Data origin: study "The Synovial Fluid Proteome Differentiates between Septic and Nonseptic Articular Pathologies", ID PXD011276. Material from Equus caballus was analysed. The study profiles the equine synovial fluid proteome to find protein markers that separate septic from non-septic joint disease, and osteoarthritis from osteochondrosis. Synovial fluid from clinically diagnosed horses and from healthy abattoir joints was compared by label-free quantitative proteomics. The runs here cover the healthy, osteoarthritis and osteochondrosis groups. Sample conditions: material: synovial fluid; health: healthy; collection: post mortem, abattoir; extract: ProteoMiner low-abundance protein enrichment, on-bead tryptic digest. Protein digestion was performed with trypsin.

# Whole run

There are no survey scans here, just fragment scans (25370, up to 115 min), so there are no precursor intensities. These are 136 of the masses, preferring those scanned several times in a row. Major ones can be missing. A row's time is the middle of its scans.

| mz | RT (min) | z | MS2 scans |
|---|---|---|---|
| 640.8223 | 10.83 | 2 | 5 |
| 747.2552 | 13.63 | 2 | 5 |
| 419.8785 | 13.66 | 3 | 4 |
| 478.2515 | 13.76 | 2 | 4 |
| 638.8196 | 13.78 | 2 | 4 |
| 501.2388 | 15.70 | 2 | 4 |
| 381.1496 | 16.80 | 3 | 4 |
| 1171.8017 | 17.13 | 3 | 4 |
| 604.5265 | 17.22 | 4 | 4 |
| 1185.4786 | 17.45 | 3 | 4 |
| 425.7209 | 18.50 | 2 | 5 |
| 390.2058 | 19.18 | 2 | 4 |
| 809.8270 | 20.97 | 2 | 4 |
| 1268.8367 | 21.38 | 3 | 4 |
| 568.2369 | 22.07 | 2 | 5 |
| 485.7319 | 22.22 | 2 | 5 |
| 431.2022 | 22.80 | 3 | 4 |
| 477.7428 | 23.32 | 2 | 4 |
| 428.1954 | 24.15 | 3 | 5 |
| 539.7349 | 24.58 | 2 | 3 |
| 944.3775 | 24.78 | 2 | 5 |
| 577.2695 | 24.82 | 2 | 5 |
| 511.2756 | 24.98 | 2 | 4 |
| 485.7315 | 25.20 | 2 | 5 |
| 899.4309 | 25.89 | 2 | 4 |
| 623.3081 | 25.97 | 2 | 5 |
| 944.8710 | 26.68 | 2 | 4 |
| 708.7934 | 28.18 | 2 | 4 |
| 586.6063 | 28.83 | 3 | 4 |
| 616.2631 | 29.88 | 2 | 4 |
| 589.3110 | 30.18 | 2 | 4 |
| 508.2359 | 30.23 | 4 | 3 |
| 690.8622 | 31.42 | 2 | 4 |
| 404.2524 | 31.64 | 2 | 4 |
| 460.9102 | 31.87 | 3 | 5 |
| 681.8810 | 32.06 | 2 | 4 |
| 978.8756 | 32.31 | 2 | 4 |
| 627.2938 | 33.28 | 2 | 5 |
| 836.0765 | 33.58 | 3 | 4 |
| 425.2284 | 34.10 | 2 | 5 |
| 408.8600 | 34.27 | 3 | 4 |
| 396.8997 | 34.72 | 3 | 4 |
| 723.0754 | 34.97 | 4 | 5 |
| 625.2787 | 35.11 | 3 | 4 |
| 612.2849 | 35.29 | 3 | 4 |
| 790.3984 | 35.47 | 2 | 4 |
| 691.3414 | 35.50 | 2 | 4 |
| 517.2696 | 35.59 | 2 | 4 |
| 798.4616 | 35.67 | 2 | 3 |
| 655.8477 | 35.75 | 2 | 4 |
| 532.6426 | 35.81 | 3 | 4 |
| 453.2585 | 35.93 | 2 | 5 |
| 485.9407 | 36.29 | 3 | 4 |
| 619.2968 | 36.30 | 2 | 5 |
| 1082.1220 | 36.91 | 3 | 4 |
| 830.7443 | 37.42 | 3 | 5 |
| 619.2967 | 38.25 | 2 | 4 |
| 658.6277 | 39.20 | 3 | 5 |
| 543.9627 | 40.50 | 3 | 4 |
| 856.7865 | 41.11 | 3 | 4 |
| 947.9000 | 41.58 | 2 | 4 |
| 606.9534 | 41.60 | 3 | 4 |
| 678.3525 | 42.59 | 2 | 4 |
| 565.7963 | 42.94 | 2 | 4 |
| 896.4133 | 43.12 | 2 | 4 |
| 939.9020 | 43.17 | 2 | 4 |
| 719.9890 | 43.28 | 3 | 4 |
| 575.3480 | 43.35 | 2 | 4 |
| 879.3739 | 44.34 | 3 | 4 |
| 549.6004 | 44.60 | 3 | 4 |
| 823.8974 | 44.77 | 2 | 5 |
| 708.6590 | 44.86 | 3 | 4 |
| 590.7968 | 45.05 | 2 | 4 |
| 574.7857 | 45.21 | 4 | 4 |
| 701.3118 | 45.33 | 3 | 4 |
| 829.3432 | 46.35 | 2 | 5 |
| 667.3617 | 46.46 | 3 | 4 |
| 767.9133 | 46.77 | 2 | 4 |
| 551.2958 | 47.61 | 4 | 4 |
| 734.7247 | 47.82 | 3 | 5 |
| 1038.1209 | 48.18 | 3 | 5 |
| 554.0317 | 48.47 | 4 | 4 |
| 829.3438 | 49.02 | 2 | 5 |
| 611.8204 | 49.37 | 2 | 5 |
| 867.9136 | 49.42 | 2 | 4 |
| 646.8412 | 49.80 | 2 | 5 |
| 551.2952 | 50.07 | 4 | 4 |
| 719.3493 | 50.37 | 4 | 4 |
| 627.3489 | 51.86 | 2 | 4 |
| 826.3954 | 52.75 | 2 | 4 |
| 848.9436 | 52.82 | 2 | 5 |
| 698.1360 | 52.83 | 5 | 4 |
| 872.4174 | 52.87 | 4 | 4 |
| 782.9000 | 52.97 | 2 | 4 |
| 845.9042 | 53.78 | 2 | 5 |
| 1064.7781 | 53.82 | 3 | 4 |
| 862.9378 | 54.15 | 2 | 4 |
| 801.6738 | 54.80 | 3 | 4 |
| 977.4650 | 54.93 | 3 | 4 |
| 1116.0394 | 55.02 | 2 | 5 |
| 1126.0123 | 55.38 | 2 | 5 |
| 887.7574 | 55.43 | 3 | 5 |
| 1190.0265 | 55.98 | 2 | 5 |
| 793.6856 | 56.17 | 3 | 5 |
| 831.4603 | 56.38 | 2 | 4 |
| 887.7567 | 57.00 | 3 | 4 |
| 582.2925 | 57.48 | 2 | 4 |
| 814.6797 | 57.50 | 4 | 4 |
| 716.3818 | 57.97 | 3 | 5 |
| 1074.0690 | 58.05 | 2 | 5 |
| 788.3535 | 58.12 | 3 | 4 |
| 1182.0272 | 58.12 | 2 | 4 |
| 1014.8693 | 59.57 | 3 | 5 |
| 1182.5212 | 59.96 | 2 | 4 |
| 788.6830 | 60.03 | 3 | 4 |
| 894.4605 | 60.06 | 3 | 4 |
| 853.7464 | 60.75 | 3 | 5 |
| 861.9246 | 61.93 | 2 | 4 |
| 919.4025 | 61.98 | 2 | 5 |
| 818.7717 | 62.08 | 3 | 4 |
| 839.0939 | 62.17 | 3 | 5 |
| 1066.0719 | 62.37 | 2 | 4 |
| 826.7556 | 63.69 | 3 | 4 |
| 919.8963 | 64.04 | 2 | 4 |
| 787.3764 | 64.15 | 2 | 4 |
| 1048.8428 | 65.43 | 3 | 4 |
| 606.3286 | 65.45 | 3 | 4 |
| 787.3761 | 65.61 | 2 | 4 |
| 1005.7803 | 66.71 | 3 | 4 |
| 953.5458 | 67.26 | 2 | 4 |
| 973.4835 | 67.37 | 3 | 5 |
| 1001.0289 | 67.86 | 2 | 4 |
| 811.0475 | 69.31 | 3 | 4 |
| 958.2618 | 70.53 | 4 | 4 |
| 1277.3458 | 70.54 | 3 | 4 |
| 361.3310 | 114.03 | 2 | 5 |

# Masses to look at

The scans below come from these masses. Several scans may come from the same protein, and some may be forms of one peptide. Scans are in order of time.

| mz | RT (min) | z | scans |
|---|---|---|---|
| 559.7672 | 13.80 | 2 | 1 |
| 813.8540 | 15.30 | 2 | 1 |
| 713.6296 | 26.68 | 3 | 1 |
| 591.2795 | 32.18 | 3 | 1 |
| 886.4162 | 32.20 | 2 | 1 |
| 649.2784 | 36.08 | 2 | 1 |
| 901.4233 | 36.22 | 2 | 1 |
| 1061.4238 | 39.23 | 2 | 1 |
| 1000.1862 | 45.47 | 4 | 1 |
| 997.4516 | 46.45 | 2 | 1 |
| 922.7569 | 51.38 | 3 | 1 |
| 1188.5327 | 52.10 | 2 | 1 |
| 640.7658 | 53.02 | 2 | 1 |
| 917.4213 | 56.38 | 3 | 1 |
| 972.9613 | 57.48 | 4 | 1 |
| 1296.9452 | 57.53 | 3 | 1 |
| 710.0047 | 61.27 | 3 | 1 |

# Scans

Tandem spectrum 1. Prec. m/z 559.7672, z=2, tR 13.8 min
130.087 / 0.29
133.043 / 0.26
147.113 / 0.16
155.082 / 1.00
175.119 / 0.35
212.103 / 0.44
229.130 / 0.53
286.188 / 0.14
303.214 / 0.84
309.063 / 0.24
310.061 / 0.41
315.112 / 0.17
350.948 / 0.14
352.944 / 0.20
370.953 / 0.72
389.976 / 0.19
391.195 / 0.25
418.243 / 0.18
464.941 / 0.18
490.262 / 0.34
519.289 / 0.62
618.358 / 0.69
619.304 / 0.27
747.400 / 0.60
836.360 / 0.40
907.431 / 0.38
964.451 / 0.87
Marked peaks: 130.087 y1-NH3, 133.043 imm(C(cam)), 147.113 y1, 155.082 b2, 212.103 b3, 286.188 y2-NH3, 303.214 y2, 315.112 int. PGC(+57.02), 418.243 y3, 519.289 y4, 618.358 y5, 747.400 y6, 907.431 y7, 964.451 y8
Sequence: GPGC(+57.02)EVTDRK, almost certain, 99%

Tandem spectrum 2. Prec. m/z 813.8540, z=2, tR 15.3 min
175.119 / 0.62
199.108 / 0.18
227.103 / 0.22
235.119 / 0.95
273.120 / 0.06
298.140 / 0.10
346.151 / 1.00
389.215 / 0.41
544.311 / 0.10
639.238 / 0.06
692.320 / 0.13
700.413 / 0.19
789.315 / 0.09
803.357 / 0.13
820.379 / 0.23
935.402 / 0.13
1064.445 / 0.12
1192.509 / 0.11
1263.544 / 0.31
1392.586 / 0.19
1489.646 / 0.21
Marked peaks: 175.119 y1, 199.108 int. PE-CO, 227.103 int. PE, 235.119 b2, 273.120 y2-NH3, 298.140 int. PEA, 346.151 b3-H2O, 389.215 y3, 692.320 y6, 789.315 b7-H2O, 803.357 y7-NH3, 820.379 y7, 1064.445 y9, 1192.509 y10, 1263.544 y11, 1392.586 y12, 1489.646 y13
Sequence: HPEAQEDQSTDVDR, almost certain, 99%

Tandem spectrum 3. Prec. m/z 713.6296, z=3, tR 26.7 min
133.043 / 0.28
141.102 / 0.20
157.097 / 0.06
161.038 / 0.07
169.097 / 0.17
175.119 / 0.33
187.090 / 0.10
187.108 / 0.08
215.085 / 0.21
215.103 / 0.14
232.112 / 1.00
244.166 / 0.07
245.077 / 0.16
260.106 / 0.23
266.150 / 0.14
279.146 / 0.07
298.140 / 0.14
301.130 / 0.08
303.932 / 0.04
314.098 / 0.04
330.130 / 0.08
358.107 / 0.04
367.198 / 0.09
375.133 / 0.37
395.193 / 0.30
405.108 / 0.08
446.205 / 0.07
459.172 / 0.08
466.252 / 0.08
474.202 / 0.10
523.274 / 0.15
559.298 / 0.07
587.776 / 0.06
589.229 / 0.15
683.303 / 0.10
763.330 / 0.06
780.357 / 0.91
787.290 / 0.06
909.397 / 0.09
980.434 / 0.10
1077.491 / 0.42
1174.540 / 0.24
Marked peaks: 133.043 a1, 141.102 int. PA-CO, 169.097 int. PA, 175.119 y1, 187.108 int. VD-CO, 215.103 int. VD, 232.112 a2, 245.077 int. DE, 260.106 b2, 266.150 int. PPA, 298.140 int. PAE, 330.130 int. DVD, 375.133 b3, 395.193 int. PPAE, 405.108 int. DEC(+57.02), 446.205 a4, 459.172 int. DVDE, 466.252 y4, 474.202 b4, 523.274 y5, 587.776 y11 2+, 589.229 b5, 683.303 y6, 763.330 y7-NH3, 780.357 y7, 909.397 y8, 980.434 y9, 1077.491 y10, 1174.540 y11
Sequence: C(+57.02)VDVDEC(+57.02)SPPAEPC(+57.02)GPGHR, almost certain, 99%

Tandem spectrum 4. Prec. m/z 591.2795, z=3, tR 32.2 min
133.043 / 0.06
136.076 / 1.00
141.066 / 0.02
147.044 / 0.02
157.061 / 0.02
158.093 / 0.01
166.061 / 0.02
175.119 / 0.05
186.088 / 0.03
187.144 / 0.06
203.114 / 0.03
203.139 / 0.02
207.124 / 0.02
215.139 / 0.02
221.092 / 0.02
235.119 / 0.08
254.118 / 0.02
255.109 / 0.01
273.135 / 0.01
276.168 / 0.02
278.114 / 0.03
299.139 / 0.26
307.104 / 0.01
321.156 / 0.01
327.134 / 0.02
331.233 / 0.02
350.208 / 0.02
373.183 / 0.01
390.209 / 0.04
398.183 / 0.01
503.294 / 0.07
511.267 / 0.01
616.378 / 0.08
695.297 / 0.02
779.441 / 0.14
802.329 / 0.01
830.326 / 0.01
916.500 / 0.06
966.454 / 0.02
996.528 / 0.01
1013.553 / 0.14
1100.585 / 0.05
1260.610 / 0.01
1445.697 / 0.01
Marked peaks: 133.043 imm(C(cam)), 136.076 imm(Y), 158.093 y1-NH3, 175.119 y1, 186.088 int. GGA, 207.124 int. PH-CO, 221.092 int. YG, 235.119 int. PH, 276.168 y2, 278.114 int. YGG, 299.139 a2, 327.134 b2, 373.183 y3-NH3, 390.209 y3, 398.183 int. PHY, 503.294 y4, 511.267 int. PHYI, 616.378 y5, 779.441 y6, 916.500 y7, 996.528 y8-NH3, 1013.553 y8, 1100.585 y9, 1260.610 y10, 1445.697 y13
Sequence: YYGGAC(+57.02)SPHYILNTR, almost certain, 99%

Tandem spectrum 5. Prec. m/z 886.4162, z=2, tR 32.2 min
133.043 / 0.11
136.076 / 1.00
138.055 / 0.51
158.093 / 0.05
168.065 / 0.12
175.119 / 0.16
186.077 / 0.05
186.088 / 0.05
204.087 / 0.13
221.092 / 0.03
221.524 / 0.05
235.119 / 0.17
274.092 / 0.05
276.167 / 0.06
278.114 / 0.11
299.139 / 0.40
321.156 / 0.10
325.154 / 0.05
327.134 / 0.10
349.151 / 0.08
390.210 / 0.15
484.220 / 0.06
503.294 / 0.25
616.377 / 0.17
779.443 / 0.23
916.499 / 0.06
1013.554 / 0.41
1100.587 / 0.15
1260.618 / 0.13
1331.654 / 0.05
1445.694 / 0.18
The same neutral mass as scan 4, in a different charge state and at about the same time. The peaks in common include that scan's y4, y5, y6, y7, y8, y9, y10 and y13.
Marked peaks: 133.043 imm(C(cam)), 136.076 imm(Y), 158.093 y1-NH3, 175.119 y1, 186.088 int. GGA, 221.092 int. YG, 235.119 int. PH, 276.167 y2, 278.114 int. YGG, 299.139 a2, 327.134 b2, 349.151 int. YGGA, 390.210 y3, 503.294 y4, 616.377 y5, 779.443 y6, 916.499 y7, 1013.554 y8, 1100.587 y9, 1260.618 y10, 1331.654 y11, 1445.694 y13
Sequence: YYGGAC(+57.02)SPHYILNTR, almost certain, 99%

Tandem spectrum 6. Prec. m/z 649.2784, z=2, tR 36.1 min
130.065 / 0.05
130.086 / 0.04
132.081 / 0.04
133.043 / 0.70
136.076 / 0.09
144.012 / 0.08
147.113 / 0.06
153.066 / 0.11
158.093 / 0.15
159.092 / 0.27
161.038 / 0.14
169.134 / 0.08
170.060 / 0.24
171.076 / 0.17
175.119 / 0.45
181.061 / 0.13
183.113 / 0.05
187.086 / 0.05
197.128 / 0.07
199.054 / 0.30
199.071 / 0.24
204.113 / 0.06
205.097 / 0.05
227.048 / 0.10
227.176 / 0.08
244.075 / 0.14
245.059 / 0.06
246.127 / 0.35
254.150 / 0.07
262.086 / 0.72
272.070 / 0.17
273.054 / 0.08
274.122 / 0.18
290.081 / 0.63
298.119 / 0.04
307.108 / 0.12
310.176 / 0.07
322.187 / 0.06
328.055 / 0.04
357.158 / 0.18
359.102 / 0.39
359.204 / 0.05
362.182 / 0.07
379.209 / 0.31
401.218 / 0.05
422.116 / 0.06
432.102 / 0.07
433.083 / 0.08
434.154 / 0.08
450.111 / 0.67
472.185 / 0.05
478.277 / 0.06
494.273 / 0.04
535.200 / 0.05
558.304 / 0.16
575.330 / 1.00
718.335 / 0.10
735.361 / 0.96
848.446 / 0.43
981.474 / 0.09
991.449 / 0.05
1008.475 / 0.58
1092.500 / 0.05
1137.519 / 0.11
Marked peaks: 133.043 a1, 158.093 y1-NH3, 169.134 int. PV-CO, 175.119 y1, 197.128 int. PV, 205.097 int. GF, 246.127 int. C(+57.02)I-CO, 254.150 int. PVG, 262.086 a2, 272.070 b2-H2O, 274.122 int. C(+57.02)I, 290.081 b2, 322.187 y2, 357.158 int. C(+57.02)PV, 362.182 y3-NH3, 379.209 y3, 401.218 int. PVGF, 422.116 a3, 432.102 b3-H2O, 434.154 int. C(+57.02)IC(+57.02), 450.111 b3, 478.277 y4, 558.304 y5-NH3, 575.330 y5, 718.335 y6-NH3, 735.361 y6, 848.446 y7, 991.449 y8-NH3, 1008.475 y8, 1137.519 y9
Sequence: C(+57.02)EC(+57.02)IC(+57.02)PVGFR, almost certain, 99%

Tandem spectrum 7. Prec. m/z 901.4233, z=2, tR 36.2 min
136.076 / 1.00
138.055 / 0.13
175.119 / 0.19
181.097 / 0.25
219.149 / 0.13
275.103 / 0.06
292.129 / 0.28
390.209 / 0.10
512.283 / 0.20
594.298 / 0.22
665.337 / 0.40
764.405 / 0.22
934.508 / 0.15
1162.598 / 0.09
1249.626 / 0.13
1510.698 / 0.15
Marked peaks: 136.076 imm(Y), 175.119 y1, 275.103 b2-NH3, 292.129 b2, 390.209 y3, 594.298 y5, 665.337 y6, 764.405 y7, 934.508 y9, 1162.598 y11, 1249.626 y12, 1510.698 y14
Sequence: YQTC(+57.02)SNNGLVAGFQSR, almost certain, 99%

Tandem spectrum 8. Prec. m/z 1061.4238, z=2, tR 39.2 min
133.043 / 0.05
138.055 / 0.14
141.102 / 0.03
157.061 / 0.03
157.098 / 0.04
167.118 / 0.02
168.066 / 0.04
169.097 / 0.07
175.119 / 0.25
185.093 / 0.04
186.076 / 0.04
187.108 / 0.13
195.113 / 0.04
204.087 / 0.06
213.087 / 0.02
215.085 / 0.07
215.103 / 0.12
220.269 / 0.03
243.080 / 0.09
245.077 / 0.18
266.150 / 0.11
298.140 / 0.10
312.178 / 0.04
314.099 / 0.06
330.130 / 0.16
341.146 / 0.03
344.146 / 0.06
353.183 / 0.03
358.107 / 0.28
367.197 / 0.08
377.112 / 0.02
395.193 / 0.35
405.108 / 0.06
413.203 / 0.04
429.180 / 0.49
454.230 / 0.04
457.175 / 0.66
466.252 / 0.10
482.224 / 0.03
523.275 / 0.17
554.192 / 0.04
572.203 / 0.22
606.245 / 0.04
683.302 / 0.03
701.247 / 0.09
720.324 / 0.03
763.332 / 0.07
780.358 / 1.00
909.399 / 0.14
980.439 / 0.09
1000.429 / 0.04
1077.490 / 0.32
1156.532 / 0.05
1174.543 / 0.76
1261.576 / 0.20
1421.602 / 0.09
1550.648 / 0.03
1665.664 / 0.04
Relative to scan 3, this peptide measures about 17.03 Da lighter. The peaks in common include scan 3's y4, y5, y6, y7, y8, y9, y10 and y11. Shifted by that mass: that scan's b2 to 243.080, b3 to 358.107, b4 to 457.175, b5 to 572.203.
Marked peaks: 133.043 imm(C(cam)), 141.102 int. PA-CO, 157.098 int. SP-CO, 167.118 int. PP-CO, 169.097 int. PA, 175.119 y1, 185.093 int. SP, 187.108 int. VD-CO, 195.113 int. PP, 215.085 a2, 215.103 int. VD, 243.080 b2, 245.077 int. DE, 266.150 int. PPA, 298.140 int. PAE, 312.178 y2, 330.130 int. DVD, 344.146 int. VDE, 353.183 int. SPPA, 358.107 b3, 377.112 int. EC(+57.02)S, 395.193 int. PPAE, 405.108 int. DEC(+57.02), 429.180 a4, 457.175 b4, 466.252 y4, 523.275 y5, 554.192 b5-H2O, 572.203 b5, 606.245 int. PC(+57.02)GPGH, 683.302 y6, 701.247 b6, 763.332 y7-NH3, 780.358 y7, 909.399 y8, 980.439 y9, 1077.490 y10, 1156.532 y11-H2O, 1174.543 y11, 1261.576 y12, 1421.602 y13, 1550.648 y14, 1665.664 y15
Sequence: C(+39.99)VDVDEC(+57.02)SPPAEPC(+57.02)GPGHR, more likely than not, 75% / none of these, less likely, 25%

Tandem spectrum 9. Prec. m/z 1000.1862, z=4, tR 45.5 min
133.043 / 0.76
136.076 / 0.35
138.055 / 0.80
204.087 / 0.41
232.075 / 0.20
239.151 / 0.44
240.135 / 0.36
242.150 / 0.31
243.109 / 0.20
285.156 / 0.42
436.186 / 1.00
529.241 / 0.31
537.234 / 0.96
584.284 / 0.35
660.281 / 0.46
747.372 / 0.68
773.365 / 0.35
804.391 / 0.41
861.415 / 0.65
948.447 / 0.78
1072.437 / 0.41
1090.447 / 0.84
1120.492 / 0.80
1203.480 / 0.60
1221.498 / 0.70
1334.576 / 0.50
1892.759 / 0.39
Marked peaks: 133.043 imm(C(cam)), 136.076 imm(Y), 232.075 int. C(+57.02)A, 242.150 int. LQ, 243.109 int. AGN, 285.156 int. GNL, 436.186 y3, 529.241 b4, 537.234 y4, 660.281 b5, 747.372 y6, 773.365 b6, 804.391 y7, 861.415 y8, 948.447 y9, 1072.437 b9-H2O, 1090.447 b9, 1120.492 y11, 1203.480 b10-H2O, 1221.498 b10, 1334.576 b11, 1892.759 y18
Sequence: LYDHMIDDSMIC(+57.02)AGNLQKPGQDSC(+57.02)QGDSGGPLTC(+57.02)EK, highly likely, 90%

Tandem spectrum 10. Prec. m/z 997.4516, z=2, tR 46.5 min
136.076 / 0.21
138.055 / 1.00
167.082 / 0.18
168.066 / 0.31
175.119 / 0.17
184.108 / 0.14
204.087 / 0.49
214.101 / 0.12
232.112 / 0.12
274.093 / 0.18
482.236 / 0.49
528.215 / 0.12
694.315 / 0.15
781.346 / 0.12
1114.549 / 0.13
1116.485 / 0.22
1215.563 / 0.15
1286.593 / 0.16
Marked peaks: 136.076 imm(Y), 175.119 y1, 232.112 a2, 482.236 y4, 528.215 b5-NH3, 694.315 y6, 781.346 y7, 1116.485 y10, 1215.563 y11, 1286.593 y12
Sequence: QMLDGYAVTYASPDGSYR, highly likely, 90%

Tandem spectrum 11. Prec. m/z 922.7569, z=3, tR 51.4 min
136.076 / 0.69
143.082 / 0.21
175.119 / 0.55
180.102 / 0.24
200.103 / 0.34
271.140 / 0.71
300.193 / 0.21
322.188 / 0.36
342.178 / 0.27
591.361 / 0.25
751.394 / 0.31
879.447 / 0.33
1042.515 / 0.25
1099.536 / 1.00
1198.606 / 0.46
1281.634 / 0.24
Marked peaks: 136.076 imm(Y), 143.082 b2, 175.119 y1, 200.103 int. AQ, 271.140 b3, 322.188 y2, 342.178 b4, 591.361 y5, 751.394 y6, 879.447 y7, 1042.515 y8, 1099.536 y9, 1198.606 y10, 1281.634 y11-CH4SO
Sequence: AAQAQGQSC(+57.02)EYNLM(+15.99)VGYQC(+57.02)GLVFR, highly likely, 90%

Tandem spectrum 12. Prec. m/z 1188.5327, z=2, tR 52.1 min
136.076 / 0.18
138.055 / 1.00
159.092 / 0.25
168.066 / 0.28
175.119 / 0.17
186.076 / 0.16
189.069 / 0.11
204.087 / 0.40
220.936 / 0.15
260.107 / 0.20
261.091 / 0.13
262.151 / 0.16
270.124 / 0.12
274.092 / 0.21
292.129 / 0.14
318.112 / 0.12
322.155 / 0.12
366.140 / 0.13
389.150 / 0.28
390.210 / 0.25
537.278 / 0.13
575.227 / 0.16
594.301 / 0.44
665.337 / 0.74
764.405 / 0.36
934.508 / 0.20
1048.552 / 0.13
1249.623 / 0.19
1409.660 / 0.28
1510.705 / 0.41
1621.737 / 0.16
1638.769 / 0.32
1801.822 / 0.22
Compared with scan 7, this peptide measures about 574.22 Da heavier. The peaks in common include scan 7's y1, y3, y5, y6, y7, y9, y12 and y14.
Marked peaks: 136.076 imm(Y), 159.092 imm(W), 175.119 y1, 189.069 int. GM, 260.107 b3, 261.091 int. ME, 262.151 y2, 292.129 int. YQ, 318.112 int. GME, 389.150 b4, 390.210 y3, 537.278 y4, 575.227 b5, 594.301 y5, 665.337 y6, 764.405 y7, 934.508 y9, 1048.552 y10, 1249.623 y12, 1409.660 y13, 1510.705 y14, 1621.737 y15-NH3, 1638.769 y15, 1801.822 y16
Sequence: AGMEWYQTC(+57.02)SNNGLVAGFQSR, almost certain, 99%

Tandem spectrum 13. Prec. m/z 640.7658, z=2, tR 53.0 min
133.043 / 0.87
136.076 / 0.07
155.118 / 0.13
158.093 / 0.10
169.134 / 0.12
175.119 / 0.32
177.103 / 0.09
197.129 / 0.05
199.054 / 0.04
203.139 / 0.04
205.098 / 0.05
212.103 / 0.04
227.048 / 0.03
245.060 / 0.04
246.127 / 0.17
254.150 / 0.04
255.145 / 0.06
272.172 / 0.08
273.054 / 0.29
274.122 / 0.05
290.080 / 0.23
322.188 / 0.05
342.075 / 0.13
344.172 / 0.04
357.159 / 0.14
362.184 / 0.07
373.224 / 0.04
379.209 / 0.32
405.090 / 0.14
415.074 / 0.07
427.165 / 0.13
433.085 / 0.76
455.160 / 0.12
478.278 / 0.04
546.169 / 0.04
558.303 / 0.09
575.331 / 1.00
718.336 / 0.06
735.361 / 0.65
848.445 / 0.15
Compared with scan 6, this peptide measures about 17.03 Da lighter. Shared peaks include that scan's y1, y2, y3, y4, y5, y6 and y7. Shifted by that mass: scan 6's b2 to 273.054, b3 to 433.085.
Marked peaks: 133.043 imm(C(cam)), 158.093 y1-NH3, 169.134 int. PV-CO, 175.119 y1, 177.103 int. GF-CO, 197.129 int. PV, 205.098 int. GF, 245.060 a2, 246.127 int. C(+57.02)I-CO, 254.150 int. PVG, 273.054 b2, 274.122 int. C(+57.02)I, 290.080 int. EC(+57.02), 322.188 y2, 357.159 int. C(+57.02)PV, 362.184 y3-NH3, 379.209 y3, 405.090 a3, 415.074 b3-H2O, 433.085 b3, 478.278 y4, 546.169 b4, 558.303 y5-NH3, 575.331 y5, 718.336 y6-NH3, 735.361 y6, 848.445 y7
Sequence: C(+39.99)EC(+57.02)IC(+57.02)PVGFR, more likely than not, 75% / none of these, less likely, 25%

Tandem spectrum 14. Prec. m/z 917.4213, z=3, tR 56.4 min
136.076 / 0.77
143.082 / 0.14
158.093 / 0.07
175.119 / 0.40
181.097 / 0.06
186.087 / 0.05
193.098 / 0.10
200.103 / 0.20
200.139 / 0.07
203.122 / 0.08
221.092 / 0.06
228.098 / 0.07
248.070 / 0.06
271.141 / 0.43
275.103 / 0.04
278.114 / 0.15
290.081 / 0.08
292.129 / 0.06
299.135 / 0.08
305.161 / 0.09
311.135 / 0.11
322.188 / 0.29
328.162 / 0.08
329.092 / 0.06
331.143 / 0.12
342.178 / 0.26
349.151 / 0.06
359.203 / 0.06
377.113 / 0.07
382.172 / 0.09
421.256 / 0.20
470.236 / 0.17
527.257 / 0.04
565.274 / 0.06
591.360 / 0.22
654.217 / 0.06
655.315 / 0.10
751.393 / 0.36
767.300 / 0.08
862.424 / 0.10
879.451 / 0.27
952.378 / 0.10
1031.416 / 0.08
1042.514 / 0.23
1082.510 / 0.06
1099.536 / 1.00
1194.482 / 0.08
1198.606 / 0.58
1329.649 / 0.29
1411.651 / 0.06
Compared with scan 11, this peptide measures about 16.01 Da lighter. Recurring here: scan 11's y1, y2, y5, y6, y7, y8, y9 and y10.
Marked peaks: 136.076 imm(Y), 143.082 b2, 158.093 y1-NH3, 175.119 y1, 186.087 int. QG, 193.098 int. GY-CO, 200.103 int. AQ, 221.092 int. GY, 248.070 int. SC(+57.02), 271.141 b3, 278.114 int. YN, 290.081 int. C(+57.02)E, 292.129 int. YQ, 305.161 y2-NH3, 322.188 y2, 328.162 int. QAQ, 331.143 int. C(+57.02)GL, 342.178 b4, 349.151 int. GYQ, 377.113 int. SC(+57.02)E, 421.256 y3, 470.236 b5, 527.257 b6, 591.360 y5, 655.315 b7, 751.393 y6, 862.424 y7-NH3, 879.451 y7, 1031.416 b10, 1042.514 y8, 1082.510 y9-NH3, 1099.536 y9, 1194.482 b11, 1198.606 y10, 1329.649 y11
Sequence: AAQAQGQSC(+57.02)EYNLMVGYQC(+57.02)GLVFR, almost certain, 99%

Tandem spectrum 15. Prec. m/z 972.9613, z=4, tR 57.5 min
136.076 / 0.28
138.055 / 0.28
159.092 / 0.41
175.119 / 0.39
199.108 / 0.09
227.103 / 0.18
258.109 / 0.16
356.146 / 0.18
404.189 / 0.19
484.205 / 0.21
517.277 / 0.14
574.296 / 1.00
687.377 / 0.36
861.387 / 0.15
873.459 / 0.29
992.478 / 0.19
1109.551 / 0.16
Marked peaks: 136.076 imm(Y), 159.092 imm(W), 175.119 y1, 199.108 int. TP, 227.103 int. PE, 258.109 b2, 356.146 int. PEE, 404.189 y3, 484.205 int. PEEQ, 517.277 y4, 574.296 y5, 687.377 y6, 873.459 y7, 992.478 b9-H2O, 1109.551 b10
Sequence: EQQSHLSSIVTPEEQEFVNNNAQDYQWIGLNDR, highly likely, 90%

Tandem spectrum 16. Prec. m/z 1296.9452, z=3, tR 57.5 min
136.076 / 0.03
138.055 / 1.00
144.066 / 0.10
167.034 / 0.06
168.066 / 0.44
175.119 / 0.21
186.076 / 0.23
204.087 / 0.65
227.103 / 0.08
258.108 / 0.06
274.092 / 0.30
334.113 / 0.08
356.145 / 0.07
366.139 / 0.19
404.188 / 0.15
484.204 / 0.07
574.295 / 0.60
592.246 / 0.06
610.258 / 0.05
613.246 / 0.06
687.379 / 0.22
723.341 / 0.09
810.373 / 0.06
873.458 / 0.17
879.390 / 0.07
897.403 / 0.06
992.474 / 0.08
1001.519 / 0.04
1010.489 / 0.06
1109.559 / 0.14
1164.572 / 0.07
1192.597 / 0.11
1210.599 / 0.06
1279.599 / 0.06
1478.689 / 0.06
Same neutral mass as scan 15, in a different charge state and at about the same time. Shared peaks include scan 15's b2, b10, y1, y3, y5, y6 and y7.
Marked peaks: 136.076 imm(Y), 175.119 y1, 227.103 int. PE, 258.108 b2, 356.145 int. PEE, 404.188 y3, 484.204 int. PEEQ, 574.295 y5, 592.246 b5-H2O, 610.258 b5, 613.246 int. PEEQE, 687.379 y6, 723.341 b6, 810.373 b7, 873.458 y7, 879.390 b8-H2O, 897.403 b8, 992.474 b9-H2O, 1001.519 y8, 1010.489 b9, 1109.559 b10, 1164.572 y9, 1192.597 b11-H2O, 1210.599 b11, 1279.599 y10, 1478.689 y12
Sequence: EQQSHLSSIVTPEEQEFVNNNAQDYQWIGLNDR, almost certain, 99%

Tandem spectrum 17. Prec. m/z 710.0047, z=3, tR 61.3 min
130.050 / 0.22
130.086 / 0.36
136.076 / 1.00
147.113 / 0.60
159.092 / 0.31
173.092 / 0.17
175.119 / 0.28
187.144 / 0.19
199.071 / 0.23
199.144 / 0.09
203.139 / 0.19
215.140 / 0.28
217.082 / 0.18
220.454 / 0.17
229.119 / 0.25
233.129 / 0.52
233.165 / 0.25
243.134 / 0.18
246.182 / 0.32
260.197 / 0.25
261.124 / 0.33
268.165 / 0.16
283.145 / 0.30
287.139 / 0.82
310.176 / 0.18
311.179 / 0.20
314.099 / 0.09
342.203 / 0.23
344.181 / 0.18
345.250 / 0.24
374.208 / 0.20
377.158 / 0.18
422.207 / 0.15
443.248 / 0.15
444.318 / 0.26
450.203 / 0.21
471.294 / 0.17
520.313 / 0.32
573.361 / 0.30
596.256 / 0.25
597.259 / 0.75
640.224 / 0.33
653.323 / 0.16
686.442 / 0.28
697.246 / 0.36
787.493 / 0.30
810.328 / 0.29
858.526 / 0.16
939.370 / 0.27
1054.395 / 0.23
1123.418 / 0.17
Marked peaks: 130.086 y1-NH3, 147.113 y1, 246.182 y2, 342.203 int. LEV, 344.181 int. TLE, 345.250 y3, 443.248 int. TLEV, 444.318 y4, 573.361 y5, 640.224 b5, 686.442 y6, 697.246 b6, 787.493 y7, 810.328 b7, 858.526 y8, 939.370 b8, 1054.395 b9, 1123.418 b10-H2O
Sequence: C(+39.99)EVMHGIEDSEATLEVVVK, more likely than not, 70% / none of these, less likely, 30%

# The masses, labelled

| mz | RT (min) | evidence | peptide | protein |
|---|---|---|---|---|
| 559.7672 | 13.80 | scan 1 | GPGC(+57.02)EVTDRK | C8B |
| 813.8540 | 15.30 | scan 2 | HPEAQEDQSTDVDR | SNED1 |
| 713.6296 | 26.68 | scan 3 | C(+57.02)VDVDEC(+57.02)SPPAEPC(+57.02)GPGHR | FBLN1 |
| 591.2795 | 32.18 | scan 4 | YYGGAC(+57.02)SPHYILNTR | C8B |
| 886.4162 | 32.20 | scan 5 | YYGGAC(+57.02)SPHYILNTR | C8B |
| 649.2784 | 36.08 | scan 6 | C(+57.02)EC(+57.02)IC(+57.02)PVGFR | C8B |
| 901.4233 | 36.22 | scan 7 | YQTC(+57.02)SNNGLVAGFQSR | DPT |
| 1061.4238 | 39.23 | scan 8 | C(+39.99)VDVDEC(+57.02)SPPAEPC(+57.02)GPGHR (uncertain) | FBLN1, if the peptide is right |
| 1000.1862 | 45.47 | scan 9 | LYDHMIDDSMIC(+57.02)AGNLQKPGQDSC(+57.02)QGDSGGPLTC(+57.02)EK | HABP2 |
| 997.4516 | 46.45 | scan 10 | QMLDGYAVTYASPDGSYR | SNED1 |
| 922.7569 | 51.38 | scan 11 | AAQAQGQSC(+57.02)EYNLM(+15.99)VGYQC(+57.02)GLVFR | FBLN1 |
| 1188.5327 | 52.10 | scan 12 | AGMEWYQTC(+57.02)SNNGLVAGFQSR | DPT |
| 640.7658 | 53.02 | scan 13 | C(+39.99)EC(+57.02)IC(+57.02)PVGFR (uncertain) | C8B, if the peptide is right |
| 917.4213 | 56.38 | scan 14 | AAQAQGQSC(+57.02)EYNLMVGYQC(+57.02)GLVFR | FBLN1 |
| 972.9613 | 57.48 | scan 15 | EQQSHLSSIVTPEEQEFVNNNAQDYQWIGLNDR | ACAN |
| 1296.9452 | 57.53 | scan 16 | EQQSHLSSIVTPEEQEFVNNNAQDYQWIGLNDR | ACAN |
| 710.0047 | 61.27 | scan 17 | C(+39.99)EVMHGIEDSEATLEVVVK (uncertain) | ACAN, if the peptide is right |

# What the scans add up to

- Scans 1, 4, 5 and 6: 3 peptides of Complement component C8 beta chain (C8B, A0A3Q2LBD1). These scans cover residues 195-209 and 521-540 of its 590 residues. Scan 13 may belong here too.
- Scans 2 and 10: 2 peptides of Sushi, nidogen and EGF-like domain-containing protein 1 (SNED1, F6RXB8). These scans cover residues 943-960 and 1051-1064 of its 1421 residues.
- Scans 3, 11 and 14: 2 peptides of Fibulin-1 (FBLN1, A0A3Q2GXX5). These scans cover residues 117-140 and 356-374 of its 705 residues. Scan 8 may belong here too.
- Scans 7 and 12: 2 peptides of Dermatopontin (DPT, A0A9L0S8Y9). These scans cover residues 107-127 of its 210 residues.